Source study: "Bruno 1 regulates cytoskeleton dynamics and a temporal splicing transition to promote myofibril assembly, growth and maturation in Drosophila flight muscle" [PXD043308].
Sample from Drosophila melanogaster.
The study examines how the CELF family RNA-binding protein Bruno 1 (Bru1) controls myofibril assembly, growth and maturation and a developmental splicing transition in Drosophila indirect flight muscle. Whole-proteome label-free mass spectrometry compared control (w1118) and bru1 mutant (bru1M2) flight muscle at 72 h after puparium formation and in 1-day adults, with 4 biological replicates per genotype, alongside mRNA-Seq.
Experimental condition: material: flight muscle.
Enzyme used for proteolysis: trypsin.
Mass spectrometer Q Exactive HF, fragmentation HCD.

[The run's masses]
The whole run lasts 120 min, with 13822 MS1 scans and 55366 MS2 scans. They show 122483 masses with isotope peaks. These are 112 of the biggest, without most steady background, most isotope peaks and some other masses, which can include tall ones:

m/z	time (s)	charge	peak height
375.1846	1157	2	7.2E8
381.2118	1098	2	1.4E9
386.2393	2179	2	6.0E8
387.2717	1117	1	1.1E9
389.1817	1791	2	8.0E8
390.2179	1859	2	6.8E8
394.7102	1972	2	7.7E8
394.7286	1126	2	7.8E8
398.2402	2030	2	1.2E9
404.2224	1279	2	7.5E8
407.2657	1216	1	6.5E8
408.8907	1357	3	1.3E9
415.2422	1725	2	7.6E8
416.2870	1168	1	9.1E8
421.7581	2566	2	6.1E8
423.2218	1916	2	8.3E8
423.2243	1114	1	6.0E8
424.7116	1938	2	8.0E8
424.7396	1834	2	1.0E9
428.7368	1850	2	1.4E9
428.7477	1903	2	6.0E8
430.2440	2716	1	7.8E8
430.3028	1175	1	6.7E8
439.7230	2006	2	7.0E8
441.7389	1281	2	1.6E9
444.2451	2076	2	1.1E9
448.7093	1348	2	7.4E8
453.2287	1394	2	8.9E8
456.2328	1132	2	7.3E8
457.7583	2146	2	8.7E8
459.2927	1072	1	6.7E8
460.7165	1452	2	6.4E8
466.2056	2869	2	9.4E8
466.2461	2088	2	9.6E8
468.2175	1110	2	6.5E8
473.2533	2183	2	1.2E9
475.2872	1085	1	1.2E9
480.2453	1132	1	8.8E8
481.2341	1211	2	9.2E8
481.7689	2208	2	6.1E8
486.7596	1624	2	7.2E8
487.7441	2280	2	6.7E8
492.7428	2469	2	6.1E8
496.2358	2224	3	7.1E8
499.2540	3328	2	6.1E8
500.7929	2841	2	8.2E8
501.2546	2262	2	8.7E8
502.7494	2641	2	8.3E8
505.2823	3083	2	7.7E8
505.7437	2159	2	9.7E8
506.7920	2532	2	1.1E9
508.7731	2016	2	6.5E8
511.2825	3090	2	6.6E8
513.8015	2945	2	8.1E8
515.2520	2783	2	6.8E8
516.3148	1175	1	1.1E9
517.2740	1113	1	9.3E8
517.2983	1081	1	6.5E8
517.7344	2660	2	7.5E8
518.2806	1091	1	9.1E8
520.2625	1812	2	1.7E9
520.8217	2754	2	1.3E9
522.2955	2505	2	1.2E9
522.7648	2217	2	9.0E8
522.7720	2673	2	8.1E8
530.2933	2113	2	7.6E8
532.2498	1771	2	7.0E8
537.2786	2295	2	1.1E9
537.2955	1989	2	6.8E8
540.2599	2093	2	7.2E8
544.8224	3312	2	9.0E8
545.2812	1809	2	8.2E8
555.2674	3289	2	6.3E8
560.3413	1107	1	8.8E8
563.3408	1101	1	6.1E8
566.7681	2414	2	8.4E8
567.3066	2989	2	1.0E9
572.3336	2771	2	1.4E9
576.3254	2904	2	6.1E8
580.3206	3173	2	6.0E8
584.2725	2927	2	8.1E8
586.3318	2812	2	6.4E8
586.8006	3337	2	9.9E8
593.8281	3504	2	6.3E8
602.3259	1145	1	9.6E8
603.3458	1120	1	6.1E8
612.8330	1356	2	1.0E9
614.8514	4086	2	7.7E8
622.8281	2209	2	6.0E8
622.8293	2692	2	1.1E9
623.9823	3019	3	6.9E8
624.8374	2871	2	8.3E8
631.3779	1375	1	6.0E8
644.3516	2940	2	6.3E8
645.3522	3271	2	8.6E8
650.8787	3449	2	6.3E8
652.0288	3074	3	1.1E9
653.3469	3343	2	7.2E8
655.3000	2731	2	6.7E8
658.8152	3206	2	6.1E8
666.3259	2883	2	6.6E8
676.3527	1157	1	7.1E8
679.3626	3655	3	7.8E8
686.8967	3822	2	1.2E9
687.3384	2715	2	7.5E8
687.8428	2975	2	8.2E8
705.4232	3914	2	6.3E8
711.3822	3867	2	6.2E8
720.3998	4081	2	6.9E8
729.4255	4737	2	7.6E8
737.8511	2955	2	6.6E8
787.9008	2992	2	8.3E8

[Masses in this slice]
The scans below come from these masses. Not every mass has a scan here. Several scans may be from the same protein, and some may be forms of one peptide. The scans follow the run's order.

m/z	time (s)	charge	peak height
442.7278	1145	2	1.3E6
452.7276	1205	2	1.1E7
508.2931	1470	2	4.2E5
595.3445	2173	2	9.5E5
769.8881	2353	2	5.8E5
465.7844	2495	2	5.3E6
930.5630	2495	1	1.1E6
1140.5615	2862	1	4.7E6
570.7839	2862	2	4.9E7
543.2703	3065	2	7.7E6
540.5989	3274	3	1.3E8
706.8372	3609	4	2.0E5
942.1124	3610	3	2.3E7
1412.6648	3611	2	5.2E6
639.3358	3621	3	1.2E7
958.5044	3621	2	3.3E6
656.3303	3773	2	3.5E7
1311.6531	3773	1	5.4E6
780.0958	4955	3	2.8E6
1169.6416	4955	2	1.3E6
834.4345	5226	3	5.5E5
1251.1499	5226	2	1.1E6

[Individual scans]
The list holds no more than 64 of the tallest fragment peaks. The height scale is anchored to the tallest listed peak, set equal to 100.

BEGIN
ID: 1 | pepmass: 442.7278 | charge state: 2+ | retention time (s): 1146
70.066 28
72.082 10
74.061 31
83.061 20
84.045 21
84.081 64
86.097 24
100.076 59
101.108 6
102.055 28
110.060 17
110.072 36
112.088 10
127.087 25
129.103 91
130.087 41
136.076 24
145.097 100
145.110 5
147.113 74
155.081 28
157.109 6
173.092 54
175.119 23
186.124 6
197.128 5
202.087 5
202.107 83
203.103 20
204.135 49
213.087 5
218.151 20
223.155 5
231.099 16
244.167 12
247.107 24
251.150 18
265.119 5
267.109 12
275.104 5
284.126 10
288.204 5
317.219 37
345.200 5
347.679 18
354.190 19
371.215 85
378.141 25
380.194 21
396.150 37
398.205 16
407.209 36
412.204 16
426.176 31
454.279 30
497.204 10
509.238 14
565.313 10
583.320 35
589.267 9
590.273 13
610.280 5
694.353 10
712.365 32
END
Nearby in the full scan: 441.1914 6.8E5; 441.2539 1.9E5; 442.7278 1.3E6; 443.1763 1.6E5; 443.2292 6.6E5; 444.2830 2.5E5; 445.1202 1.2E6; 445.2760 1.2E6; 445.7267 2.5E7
Interpretation: ATEEHIGK [99%]
Identified fragments: 74.061: immonium T; 84.045: immonium E-18; 84.081: immonium K-17; 86.097: immonium L/I; 101.108: immonium K; 102.055: immonium E; 110.072: immonium H; 129.103: y1-18; 130.087: y1-17; 145.097: a2; 147.113: y1; 155.081: b2-18; 173.092: b2; 186.124: y2-18; 204.135: y2; 284.126: b3-18; 317.219: y3; 347.679: y6-18^2; 378.141: int(EEH-18); 380.194: int(EHI); 396.150: int(EEH); 398.205: y7-18^2; 407.209: y7^2; 454.279: y4; 509.238: int(EEHI); 565.313: y5-18; 583.320: y5; 694.353: y6-18; 712.365: y6

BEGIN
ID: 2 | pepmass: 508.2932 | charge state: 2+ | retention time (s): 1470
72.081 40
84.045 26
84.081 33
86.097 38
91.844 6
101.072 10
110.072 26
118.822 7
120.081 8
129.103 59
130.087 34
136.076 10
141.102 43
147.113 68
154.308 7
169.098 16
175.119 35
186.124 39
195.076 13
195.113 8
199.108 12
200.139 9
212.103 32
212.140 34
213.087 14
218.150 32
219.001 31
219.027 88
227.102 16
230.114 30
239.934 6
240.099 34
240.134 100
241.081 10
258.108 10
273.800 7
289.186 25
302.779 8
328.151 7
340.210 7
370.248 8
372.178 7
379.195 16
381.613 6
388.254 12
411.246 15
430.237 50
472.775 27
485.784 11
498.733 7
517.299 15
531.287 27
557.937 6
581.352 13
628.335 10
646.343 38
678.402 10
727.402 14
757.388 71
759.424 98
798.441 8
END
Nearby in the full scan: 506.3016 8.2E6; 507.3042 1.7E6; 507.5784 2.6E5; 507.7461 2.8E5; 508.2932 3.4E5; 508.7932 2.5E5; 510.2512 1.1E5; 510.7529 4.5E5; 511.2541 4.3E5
Interpretation: AK[Carbamidomethyl]LEEVAAK [75%]
Identified fragments: 72.081: immonium V; 84.045: immonium E-18; 84.081: immonium K-17; 86.097: immonium L/I; 129.103: y1-18; 130.087: y1-17; 147.113: y1; 200.139: y2-18; 218.150: y2; 240.134: b2-17; 289.186: y3; 370.248: b3; 372.178: int(LEE); 388.254: y4; 472.775: y8^2; 517.299: y5; 628.335: b5; 646.343: y6; 727.402: b6; 759.424: y7; 798.441: b7

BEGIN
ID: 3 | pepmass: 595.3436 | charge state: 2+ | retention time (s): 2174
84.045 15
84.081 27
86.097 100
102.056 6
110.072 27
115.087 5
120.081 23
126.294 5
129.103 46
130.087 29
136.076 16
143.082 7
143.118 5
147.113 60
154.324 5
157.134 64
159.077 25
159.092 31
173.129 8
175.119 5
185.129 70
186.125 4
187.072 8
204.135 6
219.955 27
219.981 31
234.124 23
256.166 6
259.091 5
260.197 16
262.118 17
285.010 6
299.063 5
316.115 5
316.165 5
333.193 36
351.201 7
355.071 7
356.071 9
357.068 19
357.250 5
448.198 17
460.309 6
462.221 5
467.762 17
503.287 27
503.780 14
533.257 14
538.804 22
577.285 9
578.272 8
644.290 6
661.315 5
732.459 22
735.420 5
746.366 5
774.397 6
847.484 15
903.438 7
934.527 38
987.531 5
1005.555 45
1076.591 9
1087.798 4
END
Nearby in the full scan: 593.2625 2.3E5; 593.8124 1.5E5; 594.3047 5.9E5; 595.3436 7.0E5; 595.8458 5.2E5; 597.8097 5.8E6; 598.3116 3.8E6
Interpretation: LAASDSK[Carbamidomethyl]SLLK [75%]
Identified fragments: 84.081: immonium K-17; 86.097: immonium L/I; 115.087: int(AA-28); 129.103: y1-18; 130.087: y1-17; 143.082: int(AA); 147.113: y1; 157.134: a2; 159.077: int(AS); 185.129: b2; 256.166: b3; 260.197: y2; 460.309: y4; 467.762: y8^2; 503.287: y9^2; 538.804: y10^2; 732.459: y6; 847.484: y7; 934.527: y8; 987.531: y9-18; 1005.555: y9; 1076.591: y10

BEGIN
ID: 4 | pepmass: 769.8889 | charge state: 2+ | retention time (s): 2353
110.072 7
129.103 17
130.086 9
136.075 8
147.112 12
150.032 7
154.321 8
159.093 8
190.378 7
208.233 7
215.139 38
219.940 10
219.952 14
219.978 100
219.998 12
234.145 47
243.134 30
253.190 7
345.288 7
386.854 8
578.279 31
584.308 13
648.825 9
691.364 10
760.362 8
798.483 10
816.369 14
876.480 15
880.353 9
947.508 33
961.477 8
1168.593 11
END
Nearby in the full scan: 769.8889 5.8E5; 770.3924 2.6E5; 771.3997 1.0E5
Interpretation: LEEGYAK[Carbamidomethyl]LAASDSK [90%]
Identified fragments: 129.103: y1-18; 130.086: y1-17; 136.075: immonium Y; 147.112: y1; 215.139: a2; 234.145: y2; 243.134: b2; 578.279: y6; 584.308: y11^2; 648.825: y12^2; 691.364: y7; 876.480: y8; 947.508: y9

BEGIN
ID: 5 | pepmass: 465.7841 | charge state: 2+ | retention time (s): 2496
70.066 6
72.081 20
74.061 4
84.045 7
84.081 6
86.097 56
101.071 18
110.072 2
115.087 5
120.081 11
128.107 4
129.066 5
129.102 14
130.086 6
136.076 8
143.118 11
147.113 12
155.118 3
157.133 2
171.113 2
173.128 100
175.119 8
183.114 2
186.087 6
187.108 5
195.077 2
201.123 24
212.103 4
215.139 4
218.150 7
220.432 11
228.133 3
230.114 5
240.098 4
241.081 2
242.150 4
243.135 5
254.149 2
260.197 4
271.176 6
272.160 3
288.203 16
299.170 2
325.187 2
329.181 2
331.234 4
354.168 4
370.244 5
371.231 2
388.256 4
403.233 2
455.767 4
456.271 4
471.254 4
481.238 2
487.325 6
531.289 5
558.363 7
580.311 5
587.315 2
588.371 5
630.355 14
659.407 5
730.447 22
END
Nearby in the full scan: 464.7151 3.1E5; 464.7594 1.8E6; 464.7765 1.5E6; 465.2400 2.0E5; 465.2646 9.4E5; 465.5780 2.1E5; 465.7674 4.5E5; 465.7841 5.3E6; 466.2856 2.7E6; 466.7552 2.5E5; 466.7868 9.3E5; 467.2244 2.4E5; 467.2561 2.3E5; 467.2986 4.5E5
Interpretation: TVAASLQLK [99%]
Identified fragments: 72.081: immonium V; 74.061: a1; 84.045: immonium Q-17; 84.081: immonium K-17; 86.097: immonium L/I; 101.071: immonium Q; 129.102: y1-18; 130.086: y1-17; 143.118: int(VA-28); 147.113: y1; 171.113: int(VA); 173.128: a2; 183.114: b2-18; 201.123: b2; 212.103: int(AAS-18); 230.114: int(AAS); 242.150: int(LQ); 254.149: b3-18; 260.197: y2; 272.160: b3; 325.187: b4-18; 329.181: int(SLQ); 370.244: y3-18; 371.231: y3-17; 388.256: y3; 588.371: y5; 659.407: y6; 730.447: y7

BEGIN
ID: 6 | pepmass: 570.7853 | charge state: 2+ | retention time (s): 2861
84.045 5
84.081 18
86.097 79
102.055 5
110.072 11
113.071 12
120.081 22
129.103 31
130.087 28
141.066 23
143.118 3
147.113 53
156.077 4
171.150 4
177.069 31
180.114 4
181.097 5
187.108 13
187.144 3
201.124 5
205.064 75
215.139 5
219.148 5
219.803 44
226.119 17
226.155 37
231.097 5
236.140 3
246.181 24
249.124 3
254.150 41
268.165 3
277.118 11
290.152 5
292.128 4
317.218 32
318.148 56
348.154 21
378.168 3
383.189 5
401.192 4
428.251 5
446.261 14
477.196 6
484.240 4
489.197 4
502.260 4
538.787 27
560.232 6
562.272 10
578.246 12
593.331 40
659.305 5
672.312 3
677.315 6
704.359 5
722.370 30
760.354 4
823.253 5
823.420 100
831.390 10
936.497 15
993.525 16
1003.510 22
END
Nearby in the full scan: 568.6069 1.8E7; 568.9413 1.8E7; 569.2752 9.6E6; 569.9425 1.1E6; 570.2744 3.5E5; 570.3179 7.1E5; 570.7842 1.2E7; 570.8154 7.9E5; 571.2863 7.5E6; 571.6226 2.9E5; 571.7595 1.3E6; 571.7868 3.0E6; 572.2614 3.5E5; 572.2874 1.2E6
Interpretation: M[Oxidation]GLTEFEAVK [99%]
Identified fragments: 84.045: immonium E-18; 84.081: immonium K-17; 86.097: immonium L/I; 102.055: immonium E; 120.081: immonium F; 129.103: y1-18; 130.087: y1-17; 141.066: b2-64; 147.113: y1; 177.069: a2; 187.144: int(LT-28); 205.064: b2; 215.139: int(LT); 231.097: int(TE); 246.181: y2; 249.124: int(EF-28); 254.150: b3-64; 277.118: int(EF); 290.152: a3; 317.218: y3; 318.148: b3; 348.154: int(FEA); 378.168: int(TEF); 428.251: y4-18; 446.261: y4; 477.196: int(EFEA); 484.240: b5-64; 538.787: p-64^2; 562.272: p-17^2; 593.331: y5; 704.359: y6-18; 722.370: y6; 760.354: b7-64; 823.420: y7; 831.390: b8-64; 936.497: y8; 993.525: y9

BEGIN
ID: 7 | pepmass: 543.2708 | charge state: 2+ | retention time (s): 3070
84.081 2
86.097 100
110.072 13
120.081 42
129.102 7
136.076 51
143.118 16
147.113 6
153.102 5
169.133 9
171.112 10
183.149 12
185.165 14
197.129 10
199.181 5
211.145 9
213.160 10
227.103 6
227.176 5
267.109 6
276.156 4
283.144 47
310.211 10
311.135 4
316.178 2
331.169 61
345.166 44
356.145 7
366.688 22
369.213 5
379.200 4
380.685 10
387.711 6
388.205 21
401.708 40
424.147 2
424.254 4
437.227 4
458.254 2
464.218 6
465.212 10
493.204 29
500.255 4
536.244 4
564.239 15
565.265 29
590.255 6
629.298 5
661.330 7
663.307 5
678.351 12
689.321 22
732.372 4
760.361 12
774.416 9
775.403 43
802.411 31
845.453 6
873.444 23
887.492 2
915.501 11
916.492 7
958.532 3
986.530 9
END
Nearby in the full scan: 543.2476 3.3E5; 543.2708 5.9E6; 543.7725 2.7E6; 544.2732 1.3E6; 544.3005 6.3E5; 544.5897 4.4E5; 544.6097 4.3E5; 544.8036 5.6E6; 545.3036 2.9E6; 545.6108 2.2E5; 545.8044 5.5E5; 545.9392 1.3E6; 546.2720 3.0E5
Interpretation: FYPLTGMEK [99%]
Identified fragments: 84.081: immonium K-17; 86.097: immonium L/I; 120.081: immonium F; 129.102: y1-18; 136.076: immonium Y; 147.113: y1; 183.149: int(PL-28); 211.145: int(PL); 276.156: y2; 283.144: a2; 331.169: y6-17^2; 369.213: int(PLTG); 379.200: y7-18^2; 388.205: y7^2; 464.218: y4; 500.255: int(PLTGM); 565.265: y5; 629.298: int(PLTGME); 661.330: b6-18; 678.351: y6; 775.403: y7

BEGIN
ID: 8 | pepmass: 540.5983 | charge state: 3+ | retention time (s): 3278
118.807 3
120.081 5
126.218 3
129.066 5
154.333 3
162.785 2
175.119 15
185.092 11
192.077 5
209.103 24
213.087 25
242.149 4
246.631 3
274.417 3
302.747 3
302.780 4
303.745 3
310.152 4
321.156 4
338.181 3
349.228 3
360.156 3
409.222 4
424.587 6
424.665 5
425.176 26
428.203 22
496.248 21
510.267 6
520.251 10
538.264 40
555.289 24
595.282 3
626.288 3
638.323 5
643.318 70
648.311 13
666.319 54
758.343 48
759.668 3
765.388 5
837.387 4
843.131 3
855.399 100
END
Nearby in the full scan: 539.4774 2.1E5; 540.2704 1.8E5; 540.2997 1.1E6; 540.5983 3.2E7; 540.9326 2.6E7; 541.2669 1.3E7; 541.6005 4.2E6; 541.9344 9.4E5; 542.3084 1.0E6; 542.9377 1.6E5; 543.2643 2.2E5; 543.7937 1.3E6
Interpretation: no reliable match

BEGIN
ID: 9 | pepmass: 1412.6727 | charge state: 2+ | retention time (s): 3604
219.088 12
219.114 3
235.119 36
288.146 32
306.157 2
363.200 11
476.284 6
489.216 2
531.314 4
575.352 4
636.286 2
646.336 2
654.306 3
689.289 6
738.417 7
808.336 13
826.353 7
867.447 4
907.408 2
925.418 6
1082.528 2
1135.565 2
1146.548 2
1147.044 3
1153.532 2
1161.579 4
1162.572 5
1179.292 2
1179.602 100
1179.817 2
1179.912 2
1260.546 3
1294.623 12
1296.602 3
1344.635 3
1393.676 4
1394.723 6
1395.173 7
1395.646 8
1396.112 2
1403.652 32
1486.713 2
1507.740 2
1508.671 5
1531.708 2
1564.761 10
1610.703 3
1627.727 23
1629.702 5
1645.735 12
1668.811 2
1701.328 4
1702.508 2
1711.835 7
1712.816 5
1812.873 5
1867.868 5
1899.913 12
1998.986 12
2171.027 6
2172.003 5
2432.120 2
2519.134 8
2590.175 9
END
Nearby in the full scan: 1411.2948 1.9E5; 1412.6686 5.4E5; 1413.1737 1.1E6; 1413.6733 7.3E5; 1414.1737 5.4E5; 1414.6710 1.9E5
Interpretation: HPASNFGDVSTFGNVDPTNEYVISTR [90%]
Identified fragments: 235.119: b2; 288.146: b3-18; 306.157: b3; 363.200: y3; 476.284: y4; 489.216: b5-18; 575.352: y5; 636.286: b6-18; 654.306: b6; 738.417: y6; 808.336: b8-18; 826.353: b8; 867.447: y7; 907.408: b9-18; 925.418: b9; 1082.528: y9; 1161.579: y10-18; 1162.572: y10-17; 1179.602: y10; 1260.546: b12; 1294.623: y11; 1393.676: y12; 1403.652: p-18^2; 1507.740: y13; 1564.761: y14; 1627.727: b16-18; 1645.735: b16; 1711.835: y15; 1812.873: y16; 1899.913: y17; 1998.986: y18; 2171.027: y20; 2432.120: y22; 2519.134: y23; 2590.175: y24

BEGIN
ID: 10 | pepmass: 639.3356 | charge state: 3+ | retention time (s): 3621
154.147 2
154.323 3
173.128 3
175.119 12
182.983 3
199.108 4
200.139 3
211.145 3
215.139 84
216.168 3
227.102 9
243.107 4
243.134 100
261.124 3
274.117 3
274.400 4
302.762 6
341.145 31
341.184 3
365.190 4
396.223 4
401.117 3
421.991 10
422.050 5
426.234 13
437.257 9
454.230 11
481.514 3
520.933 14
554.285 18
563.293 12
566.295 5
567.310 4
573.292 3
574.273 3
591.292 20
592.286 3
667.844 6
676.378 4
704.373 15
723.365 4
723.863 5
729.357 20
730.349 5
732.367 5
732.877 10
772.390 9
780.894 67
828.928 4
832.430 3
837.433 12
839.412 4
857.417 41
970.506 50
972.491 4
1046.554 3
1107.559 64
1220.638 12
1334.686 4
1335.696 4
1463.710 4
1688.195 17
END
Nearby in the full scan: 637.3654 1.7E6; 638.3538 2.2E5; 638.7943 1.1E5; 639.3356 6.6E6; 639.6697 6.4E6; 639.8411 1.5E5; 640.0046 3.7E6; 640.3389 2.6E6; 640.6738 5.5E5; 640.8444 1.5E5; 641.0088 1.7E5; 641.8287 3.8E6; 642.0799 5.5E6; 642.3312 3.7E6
Interpretation: IELPENLHIQYEYVR [99%]
Identified fragments: 175.119: y1; 199.108: int(PE-28); 211.145: int(LP); 215.139: a2; 227.102: int(PE); 243.134: b2; 341.145: int(PEN); 365.190: int(NLH); 437.257: y3; 454.230: int(LPEN); 520.933: y12^3; 554.285: y8^2; 566.295: y4; 591.292: int(PENLH); 667.844: y10^2; 704.373: int(PENLHI); 723.365: y11-18^2; 723.863: y11-17^2; 729.357: y5; 732.367: y11^2; 772.390: y12-17^2; 780.894: y12^2; 828.928: y13-17^2; 837.433: y13^2; 839.412: y6-18; 857.417: y6; 970.506: y7; 1107.559: y8; 1220.638: y9; 1334.686: y10; 1335.696: y10 isotope; 1463.710: y11

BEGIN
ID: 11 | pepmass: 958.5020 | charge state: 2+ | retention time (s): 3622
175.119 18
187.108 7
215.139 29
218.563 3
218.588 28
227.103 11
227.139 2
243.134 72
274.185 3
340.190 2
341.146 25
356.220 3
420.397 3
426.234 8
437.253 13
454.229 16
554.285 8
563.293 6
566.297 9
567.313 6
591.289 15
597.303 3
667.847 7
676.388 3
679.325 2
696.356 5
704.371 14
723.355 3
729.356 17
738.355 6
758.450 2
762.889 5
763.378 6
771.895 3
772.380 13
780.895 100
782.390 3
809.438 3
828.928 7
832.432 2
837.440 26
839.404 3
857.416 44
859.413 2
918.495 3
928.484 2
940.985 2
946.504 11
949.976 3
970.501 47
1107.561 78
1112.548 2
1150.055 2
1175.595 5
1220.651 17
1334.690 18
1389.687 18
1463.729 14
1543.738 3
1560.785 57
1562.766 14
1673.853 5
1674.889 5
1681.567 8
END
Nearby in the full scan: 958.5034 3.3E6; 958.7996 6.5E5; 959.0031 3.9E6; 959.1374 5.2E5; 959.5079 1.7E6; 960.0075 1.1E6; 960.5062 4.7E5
Same neutral mass as scan 10, in a different charge state and at about the same time. Shared peaks include that scan's y8, y8^2, y9, y10, y10^2, y11, y12^2 and y13^2.
Interpretation: IELPENLHIQYEYVR [99%]
Identified fragments: 175.119: y1; 215.139: a2; 227.103: int(PE); 243.134: b2; 274.185: y2; 340.190: int(ELP); 341.146: int(PEN); 356.220: b3; 437.253: y3; 454.229: int(LPEN); 554.285: y8^2; 566.297: y4; 591.289: int(PENLH); 667.847: y10^2; 679.325: b6-17; 696.356: b6; 704.371: int(PENLHI); 723.355: y11-18^2; 729.356: y5; 771.895: y12-18^2; 772.380: y12-17^2; 780.895: y12^2; 809.438: b7; 828.928: y13-17^2; 837.440: y13^2; 839.404: y6-18; 857.416: y6; 928.484: b8-18; 946.504: b8; 949.976: p-17^2; 970.501: y7; 1107.561: y8; 1220.651: y9; 1334.690: y10; 1463.729: y11; 1543.738: y12-17; 1560.785: y12; 1673.853: y13

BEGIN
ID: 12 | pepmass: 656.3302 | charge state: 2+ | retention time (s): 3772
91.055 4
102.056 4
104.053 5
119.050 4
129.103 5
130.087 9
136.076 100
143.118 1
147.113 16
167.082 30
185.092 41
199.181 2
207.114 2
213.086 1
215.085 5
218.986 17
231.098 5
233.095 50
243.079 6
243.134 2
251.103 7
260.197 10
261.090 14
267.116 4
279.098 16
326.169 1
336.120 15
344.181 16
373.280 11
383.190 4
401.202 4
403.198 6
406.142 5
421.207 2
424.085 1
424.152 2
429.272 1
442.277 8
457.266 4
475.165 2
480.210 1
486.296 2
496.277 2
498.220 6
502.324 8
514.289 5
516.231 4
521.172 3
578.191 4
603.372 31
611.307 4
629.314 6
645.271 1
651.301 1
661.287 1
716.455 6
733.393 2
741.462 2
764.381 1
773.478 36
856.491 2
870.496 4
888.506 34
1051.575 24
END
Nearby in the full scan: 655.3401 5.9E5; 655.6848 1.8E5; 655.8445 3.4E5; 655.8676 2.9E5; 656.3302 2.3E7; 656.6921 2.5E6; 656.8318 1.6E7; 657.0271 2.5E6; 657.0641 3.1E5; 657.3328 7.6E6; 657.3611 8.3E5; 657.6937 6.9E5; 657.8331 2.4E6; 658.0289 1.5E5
Interpretation: EMYDGITELIK [99%]
Identified fragments: 102.056: a1; 104.053: immonium M; 129.103: y1-18; 130.087: y1-17; 136.076: immonium Y; 147.113: y1; 213.086: int(TE-18); 231.098: int(TE); 233.095: a2; 243.079: b2-18; 243.134: int(EL); 251.103: int(YD-28); 260.197: y2; 261.090: b2; 279.098: int(YD); 326.169: int(ITE-18); 336.120: int(YDG); 344.181: int(ITE); 373.280: y3; 401.202: int(GITE); 406.142: b3-18; 424.152: b3; 457.266: int(ITEL); 502.324: y4; 521.172: b4-18; 578.191: b5-18; 603.372: y5; 716.455: y6; 773.478: y7; 870.496: y8-18; 888.506: y8; 1051.575: y9

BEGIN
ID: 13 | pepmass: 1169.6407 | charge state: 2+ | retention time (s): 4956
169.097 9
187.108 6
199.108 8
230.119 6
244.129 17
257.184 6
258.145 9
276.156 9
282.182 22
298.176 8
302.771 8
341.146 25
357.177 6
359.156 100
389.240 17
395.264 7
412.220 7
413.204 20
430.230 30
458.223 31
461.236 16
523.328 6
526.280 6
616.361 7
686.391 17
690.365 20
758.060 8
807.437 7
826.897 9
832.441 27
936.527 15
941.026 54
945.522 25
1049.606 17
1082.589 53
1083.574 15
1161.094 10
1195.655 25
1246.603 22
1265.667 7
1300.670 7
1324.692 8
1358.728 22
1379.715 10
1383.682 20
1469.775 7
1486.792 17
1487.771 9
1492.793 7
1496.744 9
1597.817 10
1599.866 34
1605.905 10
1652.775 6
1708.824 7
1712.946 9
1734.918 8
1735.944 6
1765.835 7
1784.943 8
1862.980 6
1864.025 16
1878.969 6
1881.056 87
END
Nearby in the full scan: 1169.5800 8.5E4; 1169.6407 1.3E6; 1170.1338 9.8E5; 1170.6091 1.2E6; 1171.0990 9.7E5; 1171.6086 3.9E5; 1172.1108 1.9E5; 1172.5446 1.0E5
Interpretation: SGVDVPALLQYIHLSENIIEK [99%]
Identified fragments: 169.097: int(PA); 244.129: b3; 258.145: y2-18; 276.156: y2; 282.182: int(PAL); 341.146: b4-18; 357.177: int(ENI); 359.156: b4; 389.240: y3; 395.264: int(PALL); 430.230: a5; 458.223: b5; 616.361: y5; 686.391: int(PALLQY); 832.441: y7; 941.026: y16^2; 945.522: y8; 1082.589: y9; 1195.655: y10; 1358.728: y11; 1469.775: y12-17; 1486.792: y12; 1599.866: y13; 1712.946: y14; 1864.025: y16-17; 1881.056: y16

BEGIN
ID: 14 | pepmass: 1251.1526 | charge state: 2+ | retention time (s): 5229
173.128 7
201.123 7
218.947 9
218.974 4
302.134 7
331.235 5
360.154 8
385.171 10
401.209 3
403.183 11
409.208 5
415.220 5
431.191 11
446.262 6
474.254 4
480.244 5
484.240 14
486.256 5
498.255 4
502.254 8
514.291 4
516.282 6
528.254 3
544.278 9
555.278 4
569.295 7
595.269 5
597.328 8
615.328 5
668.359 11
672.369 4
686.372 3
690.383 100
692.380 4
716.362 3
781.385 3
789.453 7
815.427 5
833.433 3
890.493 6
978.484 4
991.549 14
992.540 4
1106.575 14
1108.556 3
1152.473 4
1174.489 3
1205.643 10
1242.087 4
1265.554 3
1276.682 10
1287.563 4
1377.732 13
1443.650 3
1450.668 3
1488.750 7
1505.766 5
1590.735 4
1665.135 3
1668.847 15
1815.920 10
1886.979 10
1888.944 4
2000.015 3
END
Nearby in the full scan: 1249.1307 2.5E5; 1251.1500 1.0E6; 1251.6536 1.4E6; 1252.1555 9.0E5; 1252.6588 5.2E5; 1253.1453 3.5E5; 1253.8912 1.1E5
Interpretation: TVSDVIAFYQTAVDTTVPFDALK [90%]
Identified fragments: 173.128: a2; 201.123: b2; 302.134: int(VSD); 331.235: y3; 360.154: int(PFD); 385.171: b4-18; 403.183: b4; 415.220: int(SDVI); 431.191: int(PFDA); 446.262: y4; 474.254: a5; 484.240: b5-18; 502.254: b5; 544.278: int(PFDAL); 597.328: b6-18; 668.359: b7-18; 672.369: y6-18; 686.372: b7; 690.383: y6; 789.453: y7; 815.427: b8-18; 890.493: y8; 991.549: y9; 1106.575: y10; 1205.643: y11; 1276.682: y12; 1377.732: y13; 1488.750: y14-17; 1668.847: y15; 1815.920: y16

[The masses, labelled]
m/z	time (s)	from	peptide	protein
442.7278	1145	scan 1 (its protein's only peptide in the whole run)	ATEEHIGK	par-1 (rests on one peptide)
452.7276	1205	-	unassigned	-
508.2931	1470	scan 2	AK[Carbamidomethyl]LEEVAAK (uncertain)	Argk1, if the peptide is right
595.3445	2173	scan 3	LAASDSK[Carbamidomethyl]SLLK (uncertain)	Argk1, if the peptide is right
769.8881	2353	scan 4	LEEGYAK[Carbamidomethyl]LAASDSK	Argk1
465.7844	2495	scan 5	TVAASLQLK	mRpL50
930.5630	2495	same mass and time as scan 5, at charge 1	TVAASLQLK	mRpL50
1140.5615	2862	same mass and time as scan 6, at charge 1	M[Oxidation]GLTEFEAVK	Argk1
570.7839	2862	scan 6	M[Oxidation]GLTEFEAVK	Argk1
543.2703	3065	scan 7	FYPLTGMEK	Argk1
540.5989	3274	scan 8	unassigned	-
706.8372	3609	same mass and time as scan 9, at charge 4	HPASNFGDVSTFGNVDPTNEYVISTR	Argk1
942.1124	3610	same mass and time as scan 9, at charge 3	HPASNFGDVSTFGNVDPTNEYVISTR	Argk1
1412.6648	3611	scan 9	HPASNFGDVSTFGNVDPTNEYVISTR	Argk1
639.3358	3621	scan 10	IELPENLHIQYEYVR	mRpL50
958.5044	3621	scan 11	IELPENLHIQYEYVR	mRpL50
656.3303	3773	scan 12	EMYDGITELIK	Argk1
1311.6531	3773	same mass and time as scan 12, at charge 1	EMYDGITELIK	Argk1
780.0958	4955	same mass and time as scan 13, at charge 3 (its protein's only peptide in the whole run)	SGVDVPALLQYIHLSENIIEK	LD29159p (Q9VR55) (rests on one peptide)
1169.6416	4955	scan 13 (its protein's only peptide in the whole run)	SGVDVPALLQYIHLSENIIEK	LD29159p (Q9VR55) (rests on one peptide)
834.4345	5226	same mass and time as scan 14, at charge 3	TVSDVIAFYQTAVDTTVPFDALK	mRpL50
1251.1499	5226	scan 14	TVSDVIAFYQTAVDTTVPFDALK	mRpL50

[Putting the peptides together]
- Scans 4, 6, 7, 9 and 12: 5 peptides of Arginine kinase 1 (Argk1, P48610). These scans cover residues 10-23, 99-124, 167-175 and 331-351 of its 356 residues. Scans 2 and 3 may belong here too.
- Scans 5, 10, 11 and 14: 3 peptides of Large ribosomal subunit protein mL50 (mRpL50, Q9V3E3). These scans cover residues 67-75, 110-132 and 134-148 of its 189 residues.